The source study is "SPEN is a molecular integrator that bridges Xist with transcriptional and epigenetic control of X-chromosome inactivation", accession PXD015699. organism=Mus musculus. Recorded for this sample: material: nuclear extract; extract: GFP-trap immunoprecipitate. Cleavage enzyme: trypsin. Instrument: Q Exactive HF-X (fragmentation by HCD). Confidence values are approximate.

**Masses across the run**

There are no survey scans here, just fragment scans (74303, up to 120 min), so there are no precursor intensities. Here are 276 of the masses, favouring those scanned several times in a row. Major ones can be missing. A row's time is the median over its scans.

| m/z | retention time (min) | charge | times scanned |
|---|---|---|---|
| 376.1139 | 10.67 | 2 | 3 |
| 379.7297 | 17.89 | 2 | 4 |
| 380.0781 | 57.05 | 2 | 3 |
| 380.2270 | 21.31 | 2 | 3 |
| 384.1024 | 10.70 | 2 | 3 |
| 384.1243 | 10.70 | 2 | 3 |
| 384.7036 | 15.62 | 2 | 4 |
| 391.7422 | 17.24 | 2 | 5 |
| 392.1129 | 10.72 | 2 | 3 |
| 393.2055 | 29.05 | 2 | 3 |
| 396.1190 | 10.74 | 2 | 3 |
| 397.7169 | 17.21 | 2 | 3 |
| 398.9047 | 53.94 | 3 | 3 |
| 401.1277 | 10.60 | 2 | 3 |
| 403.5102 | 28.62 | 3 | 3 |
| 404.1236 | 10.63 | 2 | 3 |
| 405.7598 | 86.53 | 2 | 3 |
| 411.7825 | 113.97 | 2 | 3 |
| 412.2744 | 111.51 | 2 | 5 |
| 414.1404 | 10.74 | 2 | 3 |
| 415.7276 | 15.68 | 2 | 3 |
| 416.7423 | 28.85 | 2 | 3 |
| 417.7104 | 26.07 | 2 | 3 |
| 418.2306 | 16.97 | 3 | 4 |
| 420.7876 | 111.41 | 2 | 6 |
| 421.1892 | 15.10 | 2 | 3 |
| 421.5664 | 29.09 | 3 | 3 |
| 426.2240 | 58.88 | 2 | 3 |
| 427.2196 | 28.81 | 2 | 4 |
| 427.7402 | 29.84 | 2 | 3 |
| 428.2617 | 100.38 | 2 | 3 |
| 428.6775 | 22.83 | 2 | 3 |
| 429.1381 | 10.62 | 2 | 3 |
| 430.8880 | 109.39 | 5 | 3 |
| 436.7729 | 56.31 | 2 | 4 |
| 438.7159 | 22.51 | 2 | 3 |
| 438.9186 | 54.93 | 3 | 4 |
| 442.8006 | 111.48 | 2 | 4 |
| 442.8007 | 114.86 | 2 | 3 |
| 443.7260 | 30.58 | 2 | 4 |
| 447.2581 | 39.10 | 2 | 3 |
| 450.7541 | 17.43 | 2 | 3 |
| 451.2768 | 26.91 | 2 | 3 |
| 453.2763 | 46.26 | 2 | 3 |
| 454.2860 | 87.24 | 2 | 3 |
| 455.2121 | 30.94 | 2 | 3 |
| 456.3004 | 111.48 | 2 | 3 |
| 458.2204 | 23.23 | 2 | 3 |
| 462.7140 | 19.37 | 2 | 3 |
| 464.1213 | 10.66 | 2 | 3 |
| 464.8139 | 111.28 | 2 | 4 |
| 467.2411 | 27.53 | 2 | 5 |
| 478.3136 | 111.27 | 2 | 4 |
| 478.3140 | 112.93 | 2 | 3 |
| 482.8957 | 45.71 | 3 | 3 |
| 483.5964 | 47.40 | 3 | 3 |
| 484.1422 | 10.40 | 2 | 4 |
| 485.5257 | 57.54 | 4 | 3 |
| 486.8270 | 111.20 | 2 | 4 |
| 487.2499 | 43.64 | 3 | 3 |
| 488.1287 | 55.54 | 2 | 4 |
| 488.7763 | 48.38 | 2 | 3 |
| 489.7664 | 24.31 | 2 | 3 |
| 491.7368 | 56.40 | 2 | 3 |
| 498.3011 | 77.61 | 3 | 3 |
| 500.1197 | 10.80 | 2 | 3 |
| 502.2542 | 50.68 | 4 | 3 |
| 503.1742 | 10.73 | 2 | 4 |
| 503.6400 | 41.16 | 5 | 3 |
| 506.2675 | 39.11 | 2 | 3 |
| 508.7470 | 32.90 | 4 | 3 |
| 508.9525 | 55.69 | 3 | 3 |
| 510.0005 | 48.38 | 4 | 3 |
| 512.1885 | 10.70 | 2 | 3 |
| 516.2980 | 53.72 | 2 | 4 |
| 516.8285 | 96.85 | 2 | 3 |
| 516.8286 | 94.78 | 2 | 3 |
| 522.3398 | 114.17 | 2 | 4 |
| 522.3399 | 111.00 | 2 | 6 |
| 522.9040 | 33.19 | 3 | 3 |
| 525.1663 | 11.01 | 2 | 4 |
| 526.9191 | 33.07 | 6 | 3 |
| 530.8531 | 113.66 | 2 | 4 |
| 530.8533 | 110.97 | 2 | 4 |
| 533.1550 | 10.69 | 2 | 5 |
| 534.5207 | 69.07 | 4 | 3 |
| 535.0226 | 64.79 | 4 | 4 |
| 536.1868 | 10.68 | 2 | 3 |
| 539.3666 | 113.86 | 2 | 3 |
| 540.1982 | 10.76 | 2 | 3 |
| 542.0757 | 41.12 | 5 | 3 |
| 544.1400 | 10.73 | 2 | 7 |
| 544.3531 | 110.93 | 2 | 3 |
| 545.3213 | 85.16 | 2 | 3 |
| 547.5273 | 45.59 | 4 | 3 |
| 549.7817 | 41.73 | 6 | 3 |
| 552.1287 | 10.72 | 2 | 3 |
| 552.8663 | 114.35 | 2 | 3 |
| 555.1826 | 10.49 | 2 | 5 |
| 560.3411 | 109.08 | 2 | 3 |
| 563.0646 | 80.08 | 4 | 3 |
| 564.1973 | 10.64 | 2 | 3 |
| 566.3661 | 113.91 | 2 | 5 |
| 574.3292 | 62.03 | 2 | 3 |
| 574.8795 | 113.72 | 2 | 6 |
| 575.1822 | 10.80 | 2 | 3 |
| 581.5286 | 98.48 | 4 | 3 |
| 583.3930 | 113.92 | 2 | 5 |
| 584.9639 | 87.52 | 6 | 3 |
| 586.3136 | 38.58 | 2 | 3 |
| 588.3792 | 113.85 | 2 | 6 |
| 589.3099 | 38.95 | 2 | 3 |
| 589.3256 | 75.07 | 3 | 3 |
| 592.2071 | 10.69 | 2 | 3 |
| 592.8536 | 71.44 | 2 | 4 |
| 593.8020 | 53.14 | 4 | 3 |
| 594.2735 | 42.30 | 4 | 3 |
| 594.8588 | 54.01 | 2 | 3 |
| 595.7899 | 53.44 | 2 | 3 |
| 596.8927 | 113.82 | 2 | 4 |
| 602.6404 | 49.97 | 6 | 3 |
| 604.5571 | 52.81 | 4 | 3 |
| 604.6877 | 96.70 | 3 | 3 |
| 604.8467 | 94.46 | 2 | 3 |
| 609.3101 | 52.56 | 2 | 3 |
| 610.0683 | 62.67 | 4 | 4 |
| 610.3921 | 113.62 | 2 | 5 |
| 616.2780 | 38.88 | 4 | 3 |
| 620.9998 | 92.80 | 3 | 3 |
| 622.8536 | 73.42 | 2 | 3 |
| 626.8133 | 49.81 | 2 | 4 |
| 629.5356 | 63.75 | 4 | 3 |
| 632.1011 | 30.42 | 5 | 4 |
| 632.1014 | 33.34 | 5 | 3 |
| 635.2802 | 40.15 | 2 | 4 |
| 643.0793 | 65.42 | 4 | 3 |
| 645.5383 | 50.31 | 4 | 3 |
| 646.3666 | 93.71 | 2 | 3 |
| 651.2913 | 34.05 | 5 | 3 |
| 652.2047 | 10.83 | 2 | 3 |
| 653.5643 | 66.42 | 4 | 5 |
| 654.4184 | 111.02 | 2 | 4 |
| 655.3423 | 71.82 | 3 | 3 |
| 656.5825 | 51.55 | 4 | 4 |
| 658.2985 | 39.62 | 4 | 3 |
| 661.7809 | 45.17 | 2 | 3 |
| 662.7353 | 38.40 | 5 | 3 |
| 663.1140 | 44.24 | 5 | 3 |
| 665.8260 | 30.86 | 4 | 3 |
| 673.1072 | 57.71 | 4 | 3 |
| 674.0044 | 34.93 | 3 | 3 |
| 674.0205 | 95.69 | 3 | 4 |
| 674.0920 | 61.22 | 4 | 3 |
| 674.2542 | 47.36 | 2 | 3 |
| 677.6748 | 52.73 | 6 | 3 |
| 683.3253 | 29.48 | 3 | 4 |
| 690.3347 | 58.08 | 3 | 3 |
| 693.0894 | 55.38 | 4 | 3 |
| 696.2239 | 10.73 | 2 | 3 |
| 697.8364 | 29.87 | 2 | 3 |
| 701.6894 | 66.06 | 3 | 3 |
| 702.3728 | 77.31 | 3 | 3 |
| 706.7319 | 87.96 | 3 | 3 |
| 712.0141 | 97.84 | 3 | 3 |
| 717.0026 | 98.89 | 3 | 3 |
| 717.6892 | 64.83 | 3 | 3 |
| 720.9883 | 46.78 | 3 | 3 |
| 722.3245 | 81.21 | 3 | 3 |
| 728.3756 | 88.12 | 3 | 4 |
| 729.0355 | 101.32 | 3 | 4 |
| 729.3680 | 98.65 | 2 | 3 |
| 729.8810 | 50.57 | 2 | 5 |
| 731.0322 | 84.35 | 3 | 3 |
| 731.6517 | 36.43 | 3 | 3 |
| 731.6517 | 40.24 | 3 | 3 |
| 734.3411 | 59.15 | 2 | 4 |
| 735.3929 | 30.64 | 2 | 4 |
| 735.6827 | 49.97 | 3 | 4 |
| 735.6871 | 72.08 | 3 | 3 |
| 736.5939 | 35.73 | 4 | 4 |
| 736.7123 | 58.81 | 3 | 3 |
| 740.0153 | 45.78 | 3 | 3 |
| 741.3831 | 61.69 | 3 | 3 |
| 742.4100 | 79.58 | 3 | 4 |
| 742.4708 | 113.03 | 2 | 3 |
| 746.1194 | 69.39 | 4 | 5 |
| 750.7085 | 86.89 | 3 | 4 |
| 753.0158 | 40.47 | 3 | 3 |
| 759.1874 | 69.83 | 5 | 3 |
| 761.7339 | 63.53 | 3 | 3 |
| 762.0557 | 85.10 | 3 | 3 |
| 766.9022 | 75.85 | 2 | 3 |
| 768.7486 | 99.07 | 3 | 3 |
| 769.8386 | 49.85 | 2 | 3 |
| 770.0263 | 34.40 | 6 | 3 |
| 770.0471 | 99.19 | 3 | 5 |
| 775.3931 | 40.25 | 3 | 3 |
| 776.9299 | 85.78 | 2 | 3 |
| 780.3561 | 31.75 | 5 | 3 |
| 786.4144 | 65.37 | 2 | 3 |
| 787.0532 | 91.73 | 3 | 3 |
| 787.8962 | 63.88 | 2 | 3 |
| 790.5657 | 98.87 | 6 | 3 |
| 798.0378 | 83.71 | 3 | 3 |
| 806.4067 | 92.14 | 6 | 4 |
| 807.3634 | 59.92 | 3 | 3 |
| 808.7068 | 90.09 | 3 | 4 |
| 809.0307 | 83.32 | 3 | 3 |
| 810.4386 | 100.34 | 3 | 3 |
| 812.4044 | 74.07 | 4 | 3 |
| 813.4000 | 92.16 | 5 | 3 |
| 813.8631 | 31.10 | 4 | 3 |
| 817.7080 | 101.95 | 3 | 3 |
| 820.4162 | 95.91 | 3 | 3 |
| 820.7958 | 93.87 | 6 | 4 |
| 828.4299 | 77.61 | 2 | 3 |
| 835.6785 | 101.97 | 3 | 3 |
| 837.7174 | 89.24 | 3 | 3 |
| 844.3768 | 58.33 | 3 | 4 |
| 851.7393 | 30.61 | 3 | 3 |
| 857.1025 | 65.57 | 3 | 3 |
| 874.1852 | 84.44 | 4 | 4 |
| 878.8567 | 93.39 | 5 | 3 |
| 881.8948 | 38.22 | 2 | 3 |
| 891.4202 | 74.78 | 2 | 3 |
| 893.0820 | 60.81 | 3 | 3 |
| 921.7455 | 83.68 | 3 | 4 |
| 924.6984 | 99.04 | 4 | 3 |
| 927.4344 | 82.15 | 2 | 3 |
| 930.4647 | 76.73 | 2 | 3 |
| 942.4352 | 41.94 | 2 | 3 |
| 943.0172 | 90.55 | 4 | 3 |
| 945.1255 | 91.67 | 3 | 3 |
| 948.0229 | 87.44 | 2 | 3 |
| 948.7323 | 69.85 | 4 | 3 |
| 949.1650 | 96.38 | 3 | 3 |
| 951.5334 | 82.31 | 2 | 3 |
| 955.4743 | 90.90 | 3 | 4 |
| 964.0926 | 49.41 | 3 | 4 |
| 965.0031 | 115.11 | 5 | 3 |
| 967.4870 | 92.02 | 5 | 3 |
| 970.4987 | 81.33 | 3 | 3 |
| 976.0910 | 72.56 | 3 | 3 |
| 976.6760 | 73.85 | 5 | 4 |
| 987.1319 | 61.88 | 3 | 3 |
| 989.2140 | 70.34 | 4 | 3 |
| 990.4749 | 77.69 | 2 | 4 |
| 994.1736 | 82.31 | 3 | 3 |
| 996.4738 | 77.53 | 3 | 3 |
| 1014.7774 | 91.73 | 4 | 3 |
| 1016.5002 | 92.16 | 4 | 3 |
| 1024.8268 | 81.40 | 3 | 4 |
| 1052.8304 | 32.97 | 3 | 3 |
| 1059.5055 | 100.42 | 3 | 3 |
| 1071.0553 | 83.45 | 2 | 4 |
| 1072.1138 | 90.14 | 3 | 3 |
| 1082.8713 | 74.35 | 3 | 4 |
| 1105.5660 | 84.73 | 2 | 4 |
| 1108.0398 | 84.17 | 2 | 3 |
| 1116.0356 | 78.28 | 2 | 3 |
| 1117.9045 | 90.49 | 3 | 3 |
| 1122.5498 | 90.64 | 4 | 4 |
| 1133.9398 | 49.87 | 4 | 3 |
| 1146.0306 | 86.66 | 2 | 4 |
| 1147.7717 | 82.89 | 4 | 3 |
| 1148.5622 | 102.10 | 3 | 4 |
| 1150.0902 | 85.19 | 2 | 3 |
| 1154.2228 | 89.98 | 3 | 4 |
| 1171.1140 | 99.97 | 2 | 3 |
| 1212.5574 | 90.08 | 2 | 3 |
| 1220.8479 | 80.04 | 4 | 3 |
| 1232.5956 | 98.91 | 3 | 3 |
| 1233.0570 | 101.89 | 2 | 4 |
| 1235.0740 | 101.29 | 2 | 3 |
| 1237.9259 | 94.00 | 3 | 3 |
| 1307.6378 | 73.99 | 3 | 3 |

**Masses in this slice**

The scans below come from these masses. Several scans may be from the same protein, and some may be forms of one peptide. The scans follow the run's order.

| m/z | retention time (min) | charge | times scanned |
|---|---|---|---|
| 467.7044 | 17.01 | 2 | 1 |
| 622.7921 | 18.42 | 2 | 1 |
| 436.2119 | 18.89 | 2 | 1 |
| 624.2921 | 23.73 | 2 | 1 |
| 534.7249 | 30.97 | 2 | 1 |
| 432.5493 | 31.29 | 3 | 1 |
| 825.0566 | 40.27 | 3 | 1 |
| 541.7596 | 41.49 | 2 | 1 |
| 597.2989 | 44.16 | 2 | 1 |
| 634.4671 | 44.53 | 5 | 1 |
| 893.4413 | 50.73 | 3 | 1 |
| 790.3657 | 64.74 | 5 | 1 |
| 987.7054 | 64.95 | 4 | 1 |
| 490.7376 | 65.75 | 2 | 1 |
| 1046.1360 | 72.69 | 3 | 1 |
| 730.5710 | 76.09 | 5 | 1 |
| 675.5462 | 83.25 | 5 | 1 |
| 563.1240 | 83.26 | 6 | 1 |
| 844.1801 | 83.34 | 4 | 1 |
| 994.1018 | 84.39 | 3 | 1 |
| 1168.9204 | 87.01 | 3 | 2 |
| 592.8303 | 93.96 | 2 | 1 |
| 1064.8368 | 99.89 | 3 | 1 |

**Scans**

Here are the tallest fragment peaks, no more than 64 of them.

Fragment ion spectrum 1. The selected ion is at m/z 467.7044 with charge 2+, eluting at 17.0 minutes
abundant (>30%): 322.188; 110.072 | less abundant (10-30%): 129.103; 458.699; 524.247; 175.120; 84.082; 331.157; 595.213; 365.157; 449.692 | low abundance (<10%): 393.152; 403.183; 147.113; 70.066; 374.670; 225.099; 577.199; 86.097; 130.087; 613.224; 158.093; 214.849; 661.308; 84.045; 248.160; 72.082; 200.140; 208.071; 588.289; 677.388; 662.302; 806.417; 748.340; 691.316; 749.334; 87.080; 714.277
Ions assigned: {"y1 +R": 175.120, "y2 +F": 322.188, "y4 +SD": 524.247, "y5 +H": 661.308, "y5^2+": 331.157, "y6 +S": 748.340, "y6^2+": 374.670, "y7^2+ +G": 403.183, "b6": 613.224, "y1-NH3": 158.093, "b4-H2O": 393.152, "b6-H2O": 595.213, "parent-H2O^2+": 458.699, "int. SH": 225.099, "E-H2O immonium": 84.045, "H immonium": 110.072}
ID: EGSHSDFR - 0.99

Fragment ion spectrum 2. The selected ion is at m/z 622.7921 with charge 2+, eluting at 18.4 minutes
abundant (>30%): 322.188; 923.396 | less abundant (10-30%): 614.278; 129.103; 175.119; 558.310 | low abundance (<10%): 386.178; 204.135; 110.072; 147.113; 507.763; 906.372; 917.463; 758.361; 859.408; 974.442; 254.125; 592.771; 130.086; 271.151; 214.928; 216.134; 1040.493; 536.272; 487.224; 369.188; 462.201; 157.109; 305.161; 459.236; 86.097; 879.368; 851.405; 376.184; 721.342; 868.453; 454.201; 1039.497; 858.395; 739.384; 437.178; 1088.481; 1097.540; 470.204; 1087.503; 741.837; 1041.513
Ions assigned: {"y1 +R": 175.119, "y2 +F": 322.188, "y6": 758.361, "y7 +T": 859.408, "y8 +D": 974.442, "b2 +NR": 271.151, "b3 +D": 386.178, "b4 +T": 487.224, "b6 +PH": 721.342, "b8 +SD": 923.396, "b8^2+": 462.201, "y1-H2O": 157.109, "y2-NH3": 305.161, "b2-NH3": 254.125, "b4-NH3": 470.204, "b8-NH3": 906.372, "parent-NH3^2+": 614.278, "int. PHSD": 437.178, "H immonium": 110.072}
ID: NRDTPHSDFR - 0.99

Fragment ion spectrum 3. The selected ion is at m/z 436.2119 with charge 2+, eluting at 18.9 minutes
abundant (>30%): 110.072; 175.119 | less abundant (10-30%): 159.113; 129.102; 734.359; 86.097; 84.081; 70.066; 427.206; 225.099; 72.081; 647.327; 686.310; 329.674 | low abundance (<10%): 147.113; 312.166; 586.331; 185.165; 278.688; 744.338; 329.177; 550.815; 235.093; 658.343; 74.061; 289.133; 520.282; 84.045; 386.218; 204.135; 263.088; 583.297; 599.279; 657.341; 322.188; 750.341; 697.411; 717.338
Ions assigned: {"y1 +R": 175.119, "y6": 647.327, "y7 +S": 734.359, "b2 +HS": 225.099, "y3-NH3": 312.166, "y7-NH3": 717.338, "parent-H2O^2+": 427.206, "P immonium": 70.066, "H immonium": 110.072}
ID: HSGNFPGR - 0.35

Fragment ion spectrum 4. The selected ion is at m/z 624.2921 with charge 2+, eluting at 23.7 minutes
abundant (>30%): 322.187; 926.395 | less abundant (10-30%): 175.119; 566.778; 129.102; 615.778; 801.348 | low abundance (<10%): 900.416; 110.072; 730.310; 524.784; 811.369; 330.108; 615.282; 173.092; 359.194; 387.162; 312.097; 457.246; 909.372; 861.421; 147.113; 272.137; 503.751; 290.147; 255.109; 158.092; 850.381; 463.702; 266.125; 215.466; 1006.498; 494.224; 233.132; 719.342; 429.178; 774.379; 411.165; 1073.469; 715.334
Ions assigned: {"y1 +R": 175.119, "y2 +F": 322.187, "y7": 861.421, "y9^2+ +RD": 566.778, "b2 +DR": 272.137, "b3 +D": 387.162, "b7": 811.369, "b8 +D": 926.395, "b8^2+": 463.702, "b9 +F": 1073.469, "y1-NH3": 158.092, "b2-NH3": 255.109, "b8-NH3": 909.372, "parent-H2O^2+": 615.282, "parent-NH3^2+": 615.778, "H immonium": 110.072}
ID: DRDSHTVDFR - 0.99

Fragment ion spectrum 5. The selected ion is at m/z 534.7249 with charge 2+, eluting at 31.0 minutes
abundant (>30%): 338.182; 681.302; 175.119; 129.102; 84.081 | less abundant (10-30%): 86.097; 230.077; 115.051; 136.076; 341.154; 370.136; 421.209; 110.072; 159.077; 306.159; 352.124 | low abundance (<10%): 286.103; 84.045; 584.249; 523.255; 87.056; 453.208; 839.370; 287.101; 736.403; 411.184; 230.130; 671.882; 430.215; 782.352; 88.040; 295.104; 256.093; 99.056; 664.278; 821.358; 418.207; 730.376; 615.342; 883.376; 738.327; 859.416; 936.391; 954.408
Ions assigned: {"y1 +R": 175.119, "y2 +Y": 338.182, "y3 +D": 453.208, "y4 +M": 584.249, "y5 +P": 681.302, "y5^2+": 341.154, "y6 +T": 782.352, "y7 +G": 839.370, "y8 +D": 954.408, "b2 +GG": 115.051, "b3 +D": 230.077, "b4 +G": 287.101, "y5-NH3": 664.278, "y7-H2O": 821.358, "y7-H2O^2+": 411.184, "y8-H2O": 936.391, "b5-H2O": 370.136, "a2": 87.056, "int. GT": 159.077, "D immonium": 88.040, "Y immonium": 136.076}
ID: GGDGTPMDYR - 0.99

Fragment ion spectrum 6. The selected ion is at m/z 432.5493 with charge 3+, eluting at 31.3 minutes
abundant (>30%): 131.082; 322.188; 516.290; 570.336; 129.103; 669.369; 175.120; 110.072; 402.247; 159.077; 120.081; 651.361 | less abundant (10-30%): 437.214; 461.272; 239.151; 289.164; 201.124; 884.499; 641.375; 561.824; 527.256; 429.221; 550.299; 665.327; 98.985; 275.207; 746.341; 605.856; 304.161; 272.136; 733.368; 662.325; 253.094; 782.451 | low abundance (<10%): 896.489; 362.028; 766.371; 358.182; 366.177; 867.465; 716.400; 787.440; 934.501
Ions assigned: {"y1 +R": 175.120, "y2 +F": 322.188, "y3 +D": 437.214, "y4 +L": 550.299, "y5 +D": 665.327, "y6 +T": 766.371, "b4": 358.182, "b5 +A": 429.221, "b8 +TTD": 746.341, "F immonium": 120.081}
ID: GRGSATTDLDFR - 0.99
Probably co-isolated: SAVRPASLNLNR (3+, m/z 433.25): b2 159.077, y2 289.164, y3 402.247, y4 516.290, b7 669.369, b8 782.451, y7 787.440, y8 884.499

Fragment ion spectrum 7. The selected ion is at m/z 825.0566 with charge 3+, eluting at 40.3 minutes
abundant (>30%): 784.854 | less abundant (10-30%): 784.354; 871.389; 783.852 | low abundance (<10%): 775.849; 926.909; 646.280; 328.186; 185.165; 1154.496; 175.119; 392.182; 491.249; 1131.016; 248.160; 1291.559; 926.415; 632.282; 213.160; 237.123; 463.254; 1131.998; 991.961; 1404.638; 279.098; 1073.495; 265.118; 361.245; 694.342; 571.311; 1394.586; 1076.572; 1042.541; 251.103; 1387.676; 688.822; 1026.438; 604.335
Ions assigned: {"y15^2+": 871.389, "y17^2+ +IQ": 991.961, "y18^2+ +Y": 1073.495, "y19^2+ +D": 1131.016, "b2 +VL": 213.160, "b3 +D": 328.186, "b4 +Y": 491.249, "b5 +I": 604.335, "y16-H2O^2+": 926.415, "y16-NH3^2+": 926.909, "a2": 185.165, "a4": 463.254, "int. LDY": 392.182}
ID: VLDYIQPSPQEREHSGMNMNK - 0.90

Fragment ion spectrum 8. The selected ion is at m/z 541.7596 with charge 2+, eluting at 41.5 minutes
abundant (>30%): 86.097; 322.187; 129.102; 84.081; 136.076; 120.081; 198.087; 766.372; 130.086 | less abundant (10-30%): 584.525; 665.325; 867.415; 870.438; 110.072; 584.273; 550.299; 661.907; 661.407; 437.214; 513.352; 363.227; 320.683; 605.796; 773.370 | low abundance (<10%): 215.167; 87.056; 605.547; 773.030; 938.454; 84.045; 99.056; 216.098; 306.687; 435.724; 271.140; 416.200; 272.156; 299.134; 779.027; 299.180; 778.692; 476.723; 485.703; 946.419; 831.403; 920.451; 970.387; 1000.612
Against scan 6, the neutral mass is about 213.12 Da lighter. The peaks in common include scan 6's y2, y3, y4, y5 and y6. Moved by the same mass: scan 6's b5 to 216.098 (b3 here).
Ions assigned: {"y2 +FR": 322.187, "y3 +D": 437.214, "y4 +L": 550.299, "y5 +D": 665.325, "y6 +T": 766.372, "y7 +T": 867.415, "y8 +A": 938.454, "b3 +GSA": 216.098, "y8-H2O": 920.451, "b3-H2O": 198.087, "b4-H2O": 299.134, "L/I immonium": 86.097, "F immonium": 120.081}
ID: GSATTDLDFR - 0.99

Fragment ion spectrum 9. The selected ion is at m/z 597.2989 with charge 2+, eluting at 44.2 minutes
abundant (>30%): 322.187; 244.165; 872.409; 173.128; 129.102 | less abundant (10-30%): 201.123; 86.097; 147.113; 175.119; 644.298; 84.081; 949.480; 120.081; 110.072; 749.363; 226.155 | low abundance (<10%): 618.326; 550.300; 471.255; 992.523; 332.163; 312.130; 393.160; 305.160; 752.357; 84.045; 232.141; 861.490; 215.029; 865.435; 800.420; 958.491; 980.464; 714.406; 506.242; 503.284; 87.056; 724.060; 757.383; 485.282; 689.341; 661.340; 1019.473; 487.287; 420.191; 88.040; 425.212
Ions assigned: {"y1 +R": 175.119, "y2 +F": 322.187, "y4 +LD": 550.300, "y6 +SD": 752.357, "y7 +L": 865.435, "y8 +D": 980.464, "b6": 644.298, "b7 +L": 757.383, "b8 +D": 872.409, "b9 +F": 1019.473, "y2-NH3": 305.160, "y3-NH3": 420.191, "b3-NH3": 312.130, "b4-NH3": 425.212, "L/I immonium": 86.097, "D immonium": 88.040, "F immonium": 120.081}
ID: GRDLSDLDFR - 0.99
Probably co-isolated: SIMFNLKDPK (2+, m/z 596.82): y1 147.113, b2 201.123, y2 244.165, b3 332.163, y4 487.287, b8 949.480, y8 992.523

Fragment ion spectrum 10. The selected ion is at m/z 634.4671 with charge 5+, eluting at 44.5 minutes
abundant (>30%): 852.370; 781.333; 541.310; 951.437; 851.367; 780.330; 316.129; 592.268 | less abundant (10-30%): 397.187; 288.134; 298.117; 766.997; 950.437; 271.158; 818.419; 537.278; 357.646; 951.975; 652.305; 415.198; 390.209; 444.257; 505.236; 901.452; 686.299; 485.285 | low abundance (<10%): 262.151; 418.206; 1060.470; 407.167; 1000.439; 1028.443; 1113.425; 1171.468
Ions assigned: {"y2 +SR": 262.151, "y3 +Q": 390.209, "y4 +F": 537.278, "y5 +D": 652.305, "y9": 1060.470, "y19^2+": 1028.443, "y22^3+ +GGE": 766.997, "b4": 407.167, "b11": 1113.425}
ID: DGPHGDYQGGEGPGHDFRGGDFSSSDFQSR - 0.90

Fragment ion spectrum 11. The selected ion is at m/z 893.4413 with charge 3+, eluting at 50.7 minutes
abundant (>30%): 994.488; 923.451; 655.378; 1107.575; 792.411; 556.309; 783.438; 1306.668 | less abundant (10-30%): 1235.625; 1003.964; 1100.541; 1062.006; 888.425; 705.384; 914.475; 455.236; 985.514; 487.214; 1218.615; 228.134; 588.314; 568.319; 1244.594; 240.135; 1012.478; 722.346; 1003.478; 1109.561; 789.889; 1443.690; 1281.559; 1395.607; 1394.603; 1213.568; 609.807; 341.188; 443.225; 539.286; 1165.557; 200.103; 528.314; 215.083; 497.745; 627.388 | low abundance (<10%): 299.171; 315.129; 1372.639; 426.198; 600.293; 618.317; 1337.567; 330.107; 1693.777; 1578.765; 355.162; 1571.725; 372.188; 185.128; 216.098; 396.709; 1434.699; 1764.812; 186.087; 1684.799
Ions assigned: {"y3 +GHK": 341.188, "y4 +N": 455.236, "y5 +L": 568.319, "y6 +H": 705.384, "y7 +S": 792.411, "y7^2+": 396.709, "y8 +M": 923.451, "y9 +A": 994.488, "y9^2+": 497.745, "y10 +L": 1107.575, "y11 +Q": 1235.625, "y11^2+": 618.317, "y12 +A": 1306.668, "y15 +GSQ": 1578.765, "y15^2+": 789.889, "y19^2+": 1012.478, "y20^2+ +V": 1062.006, "b3 +KEN": 372.188, "b4 +A": 443.225, "b5 +L": 556.309, "b6 +V": 655.378, "b7 +Q": 783.438, "b8 +M": 914.475, "b9 +A": 985.514, "b10 +D": 1100.541, "b12 +GS": 1244.594, "b13 +Q": 1372.639, "b14 +A": 1443.690, "b14^2+": 722.346, "b15 +Q": 1571.725, "y11-NH3": 1218.615, "y11-NH3^2+": 609.807, "y19-H2O^2+": 1003.478, "y19-NH3^2+": 1003.964, "y21-H2O^2+": 1109.561, "b2-H2O": 240.135, "b3-NH3": 355.162, "b4-NH3": 426.198, "b5-NH3": 539.286, "a5": 528.314, "int. AL": 185.128, "int. NA": 186.087, "int. QA": 200.103, "int. SQ": 216.098, "int. VQ": 228.134, "int. NAL": 299.171, "int. ENA": 315.129}
ID: KENALVQMADGSQAQLAMSHLNGHK - 0.99

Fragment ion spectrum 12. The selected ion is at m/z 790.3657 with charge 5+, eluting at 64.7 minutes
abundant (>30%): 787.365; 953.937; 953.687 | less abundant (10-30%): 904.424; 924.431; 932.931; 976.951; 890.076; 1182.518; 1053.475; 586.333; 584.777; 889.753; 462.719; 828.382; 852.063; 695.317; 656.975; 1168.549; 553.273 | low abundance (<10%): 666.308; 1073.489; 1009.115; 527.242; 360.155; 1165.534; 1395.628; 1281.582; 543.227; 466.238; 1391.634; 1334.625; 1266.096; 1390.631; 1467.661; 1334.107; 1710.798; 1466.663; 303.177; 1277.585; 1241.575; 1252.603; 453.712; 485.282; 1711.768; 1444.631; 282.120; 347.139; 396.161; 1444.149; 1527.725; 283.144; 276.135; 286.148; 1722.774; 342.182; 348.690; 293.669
Ions assigned: {"y3 +GGR[+14.0157]": 303.177, "y4 +Y": 466.238, "y5 +S": 553.273, "y7 +SF": 787.365, "y8 +H": 924.431, "y8^2+": 462.719, "y9 +E": 1053.475, "y9^2+": 527.242, "y10 +E": 1182.518, "y11 +V": 1281.582, "y12 +N": 1395.628, "y13 +A": 1466.663, "y15 +PF": 1710.798, "y16^2+ +P": 904.424, "y17^2+ +G": 932.931, "y20^2+ +GHS": 1073.489, "y25^2+": 1390.631, "b3 +HSG": 282.120, "b4 +N": 396.161, "b5 +F": 543.227, "b11": 1168.549, "b11^2+": 584.777, "b18^3+": 666.308, "b19^3+ +S": 695.317, "b23^2+": 1241.575, "b25^2+ +AN": 1334.107, "y3-NH3": 286.148, "y8-H2O^2+": 453.712, "int. FQ": 276.135, "int. PPF": 342.182, "int. PFD": 360.155, "y13 iso1": 1467.661}
ID: HSGNFPGRDSLPFDFQGHSGPPFANVEEHSFSYGGR[+14.0157] - 0.85

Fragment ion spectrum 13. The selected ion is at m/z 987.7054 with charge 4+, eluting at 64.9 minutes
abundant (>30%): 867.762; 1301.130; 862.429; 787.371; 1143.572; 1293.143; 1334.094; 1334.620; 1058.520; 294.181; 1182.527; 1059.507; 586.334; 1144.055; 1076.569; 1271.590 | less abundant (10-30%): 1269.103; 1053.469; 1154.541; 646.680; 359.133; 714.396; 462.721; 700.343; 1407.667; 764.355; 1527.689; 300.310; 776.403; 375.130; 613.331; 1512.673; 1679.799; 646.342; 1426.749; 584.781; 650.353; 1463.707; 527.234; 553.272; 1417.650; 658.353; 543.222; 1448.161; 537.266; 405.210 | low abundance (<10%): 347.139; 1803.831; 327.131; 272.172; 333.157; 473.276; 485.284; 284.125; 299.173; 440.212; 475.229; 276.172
Ions assigned: {"y5": 553.272, "y6 +F": 700.343, "y7 +S": 787.371, "y8^2+ +H": 462.721, "y9 +E": 1053.469, "y9^2+": 527.234, "y10 +E": 1182.527, "b5": 543.222, "b11^2+": 584.781, "b14 +PFD": 1527.689, "b14^2+": 764.355, "b25^2+": 1334.094, "b27^2+ +VE": 1448.161, "b28^2+ +E": 1512.673, "int. FQG": 333.157}
ID: HSGNFPGRDSLPFDFQGHSGPPFANVEEHSFSYGGR[+14.0157] - 0.35

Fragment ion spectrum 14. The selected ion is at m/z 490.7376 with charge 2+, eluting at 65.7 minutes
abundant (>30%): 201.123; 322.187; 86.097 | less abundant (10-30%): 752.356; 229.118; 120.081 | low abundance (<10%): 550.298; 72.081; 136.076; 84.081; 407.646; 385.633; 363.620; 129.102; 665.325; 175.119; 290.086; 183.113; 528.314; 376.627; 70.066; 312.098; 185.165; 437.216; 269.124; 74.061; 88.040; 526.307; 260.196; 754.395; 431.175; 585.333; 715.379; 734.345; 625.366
Relative to scan 9, this peptide measures about 213.12 Da lighter. The peaks in common include scan 9's y1, y2, y4 and y6. Shifted by that mass: that scan's b6 to 431.175 (b4 here).
Ions assigned: {"y1 +R": 175.119, "y2 +F": 322.187, "y3 +D": 437.216, "y4 +L": 550.298, "y5 +D": 665.325, "y6 +S": 752.356, "b2 +DL": 229.118, "b4 +SD": 431.175, "y6-H2O": 734.345, "a1": 88.040, "a2": 201.123, "L/I immonium": 86.097, "F immonium": 120.081}
ID: DLSDLDFR - 0.99

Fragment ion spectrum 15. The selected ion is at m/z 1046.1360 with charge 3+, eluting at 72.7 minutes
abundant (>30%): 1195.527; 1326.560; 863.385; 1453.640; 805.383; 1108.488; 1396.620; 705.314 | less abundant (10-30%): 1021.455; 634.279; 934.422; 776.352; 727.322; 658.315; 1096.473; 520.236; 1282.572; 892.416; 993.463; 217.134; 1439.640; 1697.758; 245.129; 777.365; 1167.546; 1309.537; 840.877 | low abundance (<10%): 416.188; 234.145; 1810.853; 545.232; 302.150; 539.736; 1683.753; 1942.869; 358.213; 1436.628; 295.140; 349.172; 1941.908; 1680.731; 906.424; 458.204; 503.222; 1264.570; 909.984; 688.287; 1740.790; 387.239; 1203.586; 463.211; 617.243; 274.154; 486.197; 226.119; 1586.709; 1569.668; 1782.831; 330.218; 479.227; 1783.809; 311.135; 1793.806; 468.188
Ions assigned: {"y2 +SK": 234.145, "y3 +D": 349.172, "y4 +N": 463.211, "y5 +G": 520.236, "y6 +N": 634.279, "y7 +A": 705.314, "y8 +A": 776.352, "y9 +S": 863.385, "y10 +A": 934.422, "y11 +S": 1021.455, "y12 +S": 1108.488, "y14 +MS": 1326.560, "y15 +I": 1439.640, "y16 +F": 1586.709, "y17 +P": 1683.753, "y18 +G": 1740.790, "b4": 416.188, "b5 +E": 545.232, "b6 +L": 658.315, "b7 +F": 805.383, "b8 +S": 892.416, "b9 +T": 993.463, "b10 +C": 1096.473, "b12 +VS": 1282.572, "b13 +N": 1396.620, "b14 +G": 1453.640, "b14^2+": 727.322, "b16 +PF": 1697.758, "b17 +I": 1810.853, "y7-NH3": 688.287, "y14-NH3": 1309.537, "b10-H2O^2+": 539.736, "b12-H2O": 1264.570, "b16-NH3": 1680.731, "b16-NH3^2+": 840.877, "b17-NH3": 1793.806, "int. PF-CO": 217.134, "int. PF": 245.129, "int. GPF": 302.150, "int. PFI": 358.213}
ID: RGSDELFSTCVSNGPFIMSSSASAANGNDSK - 0.99

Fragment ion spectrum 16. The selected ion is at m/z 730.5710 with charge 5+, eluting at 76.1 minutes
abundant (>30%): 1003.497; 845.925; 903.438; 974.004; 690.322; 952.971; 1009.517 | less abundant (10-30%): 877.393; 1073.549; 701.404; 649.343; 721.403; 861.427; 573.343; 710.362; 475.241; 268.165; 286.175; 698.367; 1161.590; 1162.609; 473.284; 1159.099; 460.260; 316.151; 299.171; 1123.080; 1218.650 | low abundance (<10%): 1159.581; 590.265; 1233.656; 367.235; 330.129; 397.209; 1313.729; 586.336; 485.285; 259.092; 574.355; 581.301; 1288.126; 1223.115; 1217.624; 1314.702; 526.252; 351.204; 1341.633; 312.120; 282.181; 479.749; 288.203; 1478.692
Ions assigned: {"y2 +LR": 288.203, "y11": 1341.633, "y12 +H": 1478.692, "y16^2+": 974.004, "y17^2+ +A": 1009.517, "y18^2+ +Q": 1073.549, "y19^2+ +V": 1123.080, "y21^2+ +EA": 1223.115, "b4": 460.260, "b5 +I": 573.343, "b6 +Q": 701.404, "b6^2+": 351.204, "b9-H2O^2+": 479.749, "int. AVQ": 299.171, "int. EEA-H2O": 312.120, "int. SVE": 316.151, "int. EEA": 330.129}
ID: KM[+15.9949]ALIQMGSVEEAVQALIELHNHDLGENHHLR - 0.90
Probably co-isolated: AITVDPIRGNLYWTDWNR (3+, m/z 730.71): b3 286.175, y3 475.241, y4 590.265, y6 877.393

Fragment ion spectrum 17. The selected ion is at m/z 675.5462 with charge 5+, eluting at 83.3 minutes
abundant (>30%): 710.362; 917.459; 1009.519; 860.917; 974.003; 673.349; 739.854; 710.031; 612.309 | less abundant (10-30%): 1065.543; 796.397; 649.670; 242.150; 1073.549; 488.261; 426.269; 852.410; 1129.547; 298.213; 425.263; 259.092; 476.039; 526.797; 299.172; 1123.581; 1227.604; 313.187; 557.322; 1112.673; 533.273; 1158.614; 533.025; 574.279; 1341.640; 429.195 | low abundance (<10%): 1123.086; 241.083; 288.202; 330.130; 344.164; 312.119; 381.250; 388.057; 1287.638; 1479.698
Relative to scan 16, this peptide measures about 275.12 Da lighter. The peaks in common include scan 16's y2, y11, y16^2+, y17^2+, y18^2+ and y19^2+. Moved by the same mass: that scan's b5 to 298.213 (b3 here).
Ions assigned: {"y2 +LR": 288.202, "y3 +H": 425.263, "y8^2+": 488.261, "y10 +HD": 1227.604, "y11 +N": 1341.640, "y12^2+ +H": 739.854, "y13^2+ +L": 796.397, "y14^2+ +E": 860.917, "y14^3+": 574.279, "y15^2+ +I": 917.459, "y16^2+ +L": 974.003, "y16^3+": 649.670, "y17^2+ +A": 1009.519, "y17^3+": 673.349, "y18^2+ +Q": 1073.549, "y19^2+ +V": 1123.086, "y20^2+ +A": 1158.614, "y22^2+ +EE": 1287.638, "b3 +ALI": 298.213, "b4 +Q": 426.269, "b11": 1129.547, "y14-NH3^2+": 852.410, "b20-NH3^2+": 1065.543, "int. EE-H2O": 241.083, "int. IQ": 242.150, "int. EE": 259.092, "int. AVQ": 299.172, "int. EEA-H2O": 312.119, "int. QAL": 313.187, "int. EEA": 330.130, "int. VEEA": 429.195, "y19^2+ iso1": 1123.581}
ID: ALIQMGSVEEAVQALIELHNHDLGENHHLR - 0.99

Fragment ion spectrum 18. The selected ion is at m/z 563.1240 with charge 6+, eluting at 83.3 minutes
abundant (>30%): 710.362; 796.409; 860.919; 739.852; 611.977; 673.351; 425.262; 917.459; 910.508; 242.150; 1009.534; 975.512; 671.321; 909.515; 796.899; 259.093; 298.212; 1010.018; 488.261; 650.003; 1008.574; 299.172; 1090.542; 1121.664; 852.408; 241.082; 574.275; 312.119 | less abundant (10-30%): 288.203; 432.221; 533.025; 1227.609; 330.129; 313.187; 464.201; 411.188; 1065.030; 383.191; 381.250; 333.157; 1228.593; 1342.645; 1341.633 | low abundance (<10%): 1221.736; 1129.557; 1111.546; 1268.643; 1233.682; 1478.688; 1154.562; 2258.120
Same neutral mass as scan 17, at another charge and at about the same time. Shared peaks include that scan's y11, y12^2+, y13^2+, y14^2+, y14^3+, y15^2+, y17^2+ and y17^3+.
Ions assigned: {"y2 +LR": 288.203, "y3 +H": 425.262, "y8": 975.512, "y8^2+": 488.261, "y9 +D": 1090.542, "y10 +H": 1227.609, "y11 +N": 1341.633, "y11^2+": 671.321, "y12 +H": 1478.688, "y12^2+": 739.852, "y13^2+ +L": 796.409, "y14^2+ +E": 860.919, "y14^3+": 574.275, "y15^2+ +I": 917.459, "y15^3+": 611.977, "y17^2+ +AL": 1009.534, "y17^3+": 673.351, "b3 +ALI": 298.212, "b11": 1129.557, "y14-NH3^2+": 852.408, "y18-NH3^2+": 1065.030, "b11-H2O": 1111.546, "int. EE-H2O": 241.082, "int. IQ": 242.150, "int. EE": 259.093, "int. AVQ": 299.172, "int. EEA-H2O": 312.119, "int. QAL": 313.187, "int. EEA": 330.129, "y11 iso1": 1342.645}
ID: ALIQMGSVEEAVQALIELHNHDLGENHHLR - 0.90

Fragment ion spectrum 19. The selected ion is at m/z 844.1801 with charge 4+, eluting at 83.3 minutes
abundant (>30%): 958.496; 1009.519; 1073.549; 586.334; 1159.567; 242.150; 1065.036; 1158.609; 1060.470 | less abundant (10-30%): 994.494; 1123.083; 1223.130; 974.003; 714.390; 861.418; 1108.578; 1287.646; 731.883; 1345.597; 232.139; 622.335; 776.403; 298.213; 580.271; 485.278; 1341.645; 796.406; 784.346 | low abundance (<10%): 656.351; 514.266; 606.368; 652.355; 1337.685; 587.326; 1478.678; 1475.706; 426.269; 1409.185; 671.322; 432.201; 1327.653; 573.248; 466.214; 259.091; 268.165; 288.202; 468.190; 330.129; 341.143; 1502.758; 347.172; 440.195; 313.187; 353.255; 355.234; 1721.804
Same neutral mass as scan 17, at another charge and at about the same time. The peaks in common include that scan's y11, y13^2+, y16^2+, y17^2+, y18^2+, y19^2+, y20^2+ and y22^2+.
Ions assigned: {"y2 +LR": 288.202, "y11": 1341.645, "y11^2+": 671.322, "y12 +H": 1478.678, "y13^2+ +L": 796.406, "y16^2+ +LIE": 974.003, "y17^2+ +A": 1009.519, "y18^2+ +Q": 1073.549, "y19^2+ +V": 1123.083, "y20^2+ +A": 1158.609, "y21^2+ +E": 1223.130, "y22^2+ +E": 1287.646, "y25^2+ +GSV": 1409.185, "b3 +ALI": 298.213, "b4 +Q": 426.269, "y8-NH3": 958.496, "b20-H2O^2+": 1065.036, "int. IQ": 242.150, "int. EE": 259.091, "int. QAL": 313.187, "int. EEA": 330.129, "int. LIQ": 355.234}
ID: ALIQMGSVEEAVQALIELHNHDLGENHHLR - 0.90

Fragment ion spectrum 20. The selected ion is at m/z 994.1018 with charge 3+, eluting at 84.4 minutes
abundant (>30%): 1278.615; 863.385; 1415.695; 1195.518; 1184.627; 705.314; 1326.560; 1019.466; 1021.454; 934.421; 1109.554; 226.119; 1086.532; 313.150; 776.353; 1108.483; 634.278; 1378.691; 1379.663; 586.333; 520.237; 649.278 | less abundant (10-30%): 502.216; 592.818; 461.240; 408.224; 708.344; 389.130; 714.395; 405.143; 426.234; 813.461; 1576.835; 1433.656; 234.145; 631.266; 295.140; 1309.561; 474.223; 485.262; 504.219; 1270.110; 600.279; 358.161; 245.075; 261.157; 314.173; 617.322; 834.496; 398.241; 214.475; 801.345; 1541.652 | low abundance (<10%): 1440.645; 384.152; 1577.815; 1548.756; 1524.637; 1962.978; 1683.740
Relative to scan 15, this peptide measures about 156.10 Da lighter. Recurring here: scan 15's y6, y7, y8, y9, y10, y11, y12 and y14. Moved by the same mass: that scan's b5 to 389.130 (b4 here), b6 to 502.216 (b5 here), b7 to 649.278 (b6 here), b16 to 1541.652 (b15 here).
Ions assigned: {"y2 +SK": 234.145, "y5 +GND": 520.237, "y6 +N": 634.278, "y7 +A": 705.314, "y8 +A": 776.353, "y9 +S": 863.385, "y10 +A": 934.421, "y11 +S": 1021.454, "y12 +S": 1108.483, "y13 +S": 1195.518, "y14 +M": 1326.560, "b4": 389.130, "b5 +L": 502.216, "b6 +F": 649.278, "b15": 1541.652, "b6-H2O": 631.266, "b15-NH3": 1524.637, "int. DEL": 358.161}
ID: GSDELFSTCVSNGPFIMSSSASAANGNDSK - 0.99

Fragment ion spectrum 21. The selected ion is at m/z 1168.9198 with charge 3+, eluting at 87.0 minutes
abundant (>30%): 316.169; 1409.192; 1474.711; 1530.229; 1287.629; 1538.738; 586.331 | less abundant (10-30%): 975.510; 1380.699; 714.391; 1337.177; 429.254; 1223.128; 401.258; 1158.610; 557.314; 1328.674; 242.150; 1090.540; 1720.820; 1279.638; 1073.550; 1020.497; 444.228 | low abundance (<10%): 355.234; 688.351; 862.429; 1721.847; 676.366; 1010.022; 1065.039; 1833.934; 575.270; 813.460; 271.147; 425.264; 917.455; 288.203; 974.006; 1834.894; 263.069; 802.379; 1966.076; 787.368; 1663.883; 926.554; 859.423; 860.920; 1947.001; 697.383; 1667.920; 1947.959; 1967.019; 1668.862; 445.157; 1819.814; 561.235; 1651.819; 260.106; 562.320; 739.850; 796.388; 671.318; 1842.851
Against scan 18, the neutral mass is about 131.04 Da heavier. Recurring here: scan 18's y2, y3, y8, y9, y11^2+, y12^2+, y14^2+ and y15^2+. Shifted by that mass: scan 18's b3 to 429.254 (b4 here).
Ions assigned: {"y2 +LR": 288.203, "y3 +H": 425.264, "y4 +H": 562.320, "y5 +N": 676.366, "y7 +GE": 862.429, "y8 +L": 975.510, "y9 +D": 1090.540, "y11^2+ +NH": 671.318, "y12^2+ +H": 739.850, "y13^2+ +L": 796.388, "y14 +E": 1720.820, "y14^2+": 860.920, "y15 +I": 1833.934, "y15^2+": 917.455, "y16 +L": 1947.001, "y16^2+": 974.006, "y18^2+ +QA": 1073.550, "y20^2+ +AV": 1158.610, "y21^2+ +E": 1223.128, "y22^2+ +E": 1287.629, "y23^2+ +V": 1337.177, "y24^2+ +S": 1380.699, "y25^2+ +G": 1409.192, "y26^2+ +M": 1474.711, "y27^2+ +Q": 1538.738, "y29^2+ +LI": 1651.819, "b3 +MAL": 316.169, "b4 +I": 429.254, "b5 +Q": 557.314, "b6 +M": 688.351, "y18-NH3^2+": 1065.039, "y23-NH3^2+": 1328.674, "y27-NH3^2+": 1530.229, "a4": 401.258, "int. IQ": 242.150, "int. QM": 260.106, "int. LIQ": 355.234}
ID: MALIQMGSVEEAVQALIELHNHDLGENHHLR - 0.99

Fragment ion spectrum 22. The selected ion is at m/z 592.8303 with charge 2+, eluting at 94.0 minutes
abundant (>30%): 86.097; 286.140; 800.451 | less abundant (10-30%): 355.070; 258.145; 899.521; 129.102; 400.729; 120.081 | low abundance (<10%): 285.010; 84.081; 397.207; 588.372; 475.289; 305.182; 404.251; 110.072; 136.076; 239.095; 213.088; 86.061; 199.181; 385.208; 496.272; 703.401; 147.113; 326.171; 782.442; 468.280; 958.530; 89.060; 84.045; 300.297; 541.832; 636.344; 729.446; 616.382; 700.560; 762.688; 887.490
Ions assigned: {"y1 +K": 147.113, "y3 +GT": 305.182, "y4 +V": 404.251, "y5 +A": 475.289, "y6 +I": 588.372, "y7 +D": 703.401, "y8 +P": 800.451, "y8^2+": 400.729, "y9 +V": 899.521, "b3 +DGI": 286.140, "b4 +V": 385.208, "y1-H2O": 129.102, "y8-H2O": 782.442, "a3": 258.145, "int. PD": 213.088, "int. PDI": 326.171, "int. PDIA": 397.207, "K-NH3 immonium": 84.081, "L/I immonium": 86.097}
ID: DGIVPDIAVGTK - 0.99

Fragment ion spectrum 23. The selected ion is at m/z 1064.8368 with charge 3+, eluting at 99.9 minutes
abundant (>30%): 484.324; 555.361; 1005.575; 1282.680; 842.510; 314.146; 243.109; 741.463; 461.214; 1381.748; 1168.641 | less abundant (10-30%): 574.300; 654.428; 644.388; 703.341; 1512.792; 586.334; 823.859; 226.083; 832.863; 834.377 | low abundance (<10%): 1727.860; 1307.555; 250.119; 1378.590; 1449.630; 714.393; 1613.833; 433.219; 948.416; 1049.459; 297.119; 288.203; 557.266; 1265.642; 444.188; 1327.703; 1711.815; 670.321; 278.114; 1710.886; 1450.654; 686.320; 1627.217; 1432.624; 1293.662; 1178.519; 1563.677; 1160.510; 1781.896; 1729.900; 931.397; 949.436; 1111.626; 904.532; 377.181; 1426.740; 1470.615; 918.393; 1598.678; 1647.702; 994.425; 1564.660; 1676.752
Ions assigned: {"y2 +LR": 288.203, "y4 +PV": 484.324, "y5 +A": 555.361, "y6 +V": 654.428, "y7 +S": 741.463, "y8 +T": 842.510, "y9 +Y": 1005.575, "y10 +Y": 1168.641, "y11 +N": 1282.680, "y12 +V": 1381.748, "b2 +NQ": 243.109, "b3 +A": 314.146, "b4 +F": 461.214, "b5 +I": 574.300, "b6 +E": 703.341, "b7 +M": 834.377, "b8 +N": 948.416, "b10 +TE": 1178.519, "b11 +E": 1307.555, "b12 +A": 1378.590, "b13 +A": 1449.630, "b14 +N": 1563.677, "y11-NH3": 1265.642, "b2-NH3": 226.083, "b3-NH3": 297.119, "b4-NH3": 444.188, "b6-NH3": 686.320, "b8-NH3": 931.397, "b10-H2O": 1160.510, "b15-NH3": 1647.702, "a4": 433.219, "int. NY-CO": 250.119, "int. NY": 278.114, "int. VNY": 377.181}
ID: NQAFIEMNTEEAANTM[+15.9949]VNYYTSVAPVLR - 0.99

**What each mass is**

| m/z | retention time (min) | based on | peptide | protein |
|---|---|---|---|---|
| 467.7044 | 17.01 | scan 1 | EGSHSDFR | Rbm6 |
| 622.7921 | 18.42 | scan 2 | NRDTPHSDFR | Rbm6 |
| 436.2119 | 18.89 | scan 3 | HSGNFPGR (only a guess) | Rbm6, if the peptide is right |
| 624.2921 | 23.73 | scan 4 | DRDSHTVDFR | Rbm6 |
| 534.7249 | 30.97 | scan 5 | GGDGTPMDYR | Rbm6 |
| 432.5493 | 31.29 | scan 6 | GRGSATTDLDFR | Rbm6 |
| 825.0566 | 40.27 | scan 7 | VLDYIQPSPQEREHSGMNMNK | Rbm6 |
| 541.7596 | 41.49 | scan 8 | GSATTDLDFR | Rbm6 |
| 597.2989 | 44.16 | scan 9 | GRDLSDLDFR | Rbm6 |
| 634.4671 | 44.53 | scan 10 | DGPHGDYQGGEGPGHDFRGGDFSSSDFQSR | Rbm6 |
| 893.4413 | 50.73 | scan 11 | KENALVQMADGSQAQLAMSHLNGHK | Ptbp1 |
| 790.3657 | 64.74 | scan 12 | HSGNFPGRDSLPFDFQGHSGPPFANVEEHSFSYGGR[+14.0157] | Rbm6 |
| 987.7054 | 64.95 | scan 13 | HSGNFPGRDSLPFDFQGHSGPPFANVEEHSFSYGGR[+14.0157] (only a guess) | Rbm6, if the peptide is right |
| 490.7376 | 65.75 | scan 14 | DLSDLDFR | Rbm6 |
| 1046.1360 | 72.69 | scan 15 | RGSDELFSTCVSNGPFIMSSSASAANGNDSK | Ptbp1 |
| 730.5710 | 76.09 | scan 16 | KM[+15.9949]ALIQMGSVEEAVQALIELHNHDLGENHHLR | Ptbp1 |
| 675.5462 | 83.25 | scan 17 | ALIQMGSVEEAVQALIELHNHDLGENHHLR | Ptbp1 |
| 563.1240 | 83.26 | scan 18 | ALIQMGSVEEAVQALIELHNHDLGENHHLR | Ptbp1 |
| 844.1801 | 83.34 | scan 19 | ALIQMGSVEEAVQALIELHNHDLGENHHLR | Ptbp1 |
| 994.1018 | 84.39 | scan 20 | GSDELFSTCVSNGPFIMSSSASAANGNDSK | Ptbp1 |
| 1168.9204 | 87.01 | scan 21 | MALIQMGSVEEAVQALIELHNHDLGENHHLR | Ptbp1 |
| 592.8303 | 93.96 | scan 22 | DGIVPDIAVGTK | Ptbp1 |
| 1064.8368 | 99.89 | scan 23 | NQAFIEMNTEEAANTM[+15.9949]VNYYTSVAPVLR | Ptbp1 |

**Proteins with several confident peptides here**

- Scans 1, 2, 4, 5, 6, 7, 8, 9, 10, 12 and 14: 11 peptides of RNA binding motif protein 6 (Rbm6, S4R1W5). These scans cover residues 43-108, 137-146, 157-166, 189-206, 237-258 and 292-312 of its 1118 residues. Scans 3 and 13 may belong here too.
- Scans 11, 15, 16, 17, 18, 19, 20, 21, 22 and 23: 8 peptides of Polypyrimidine tract-binding protein 1 (Ptbp1, P17225). These scans cover residues 2-44, 94-121, 398-422 and 516-547 of its 555 residues.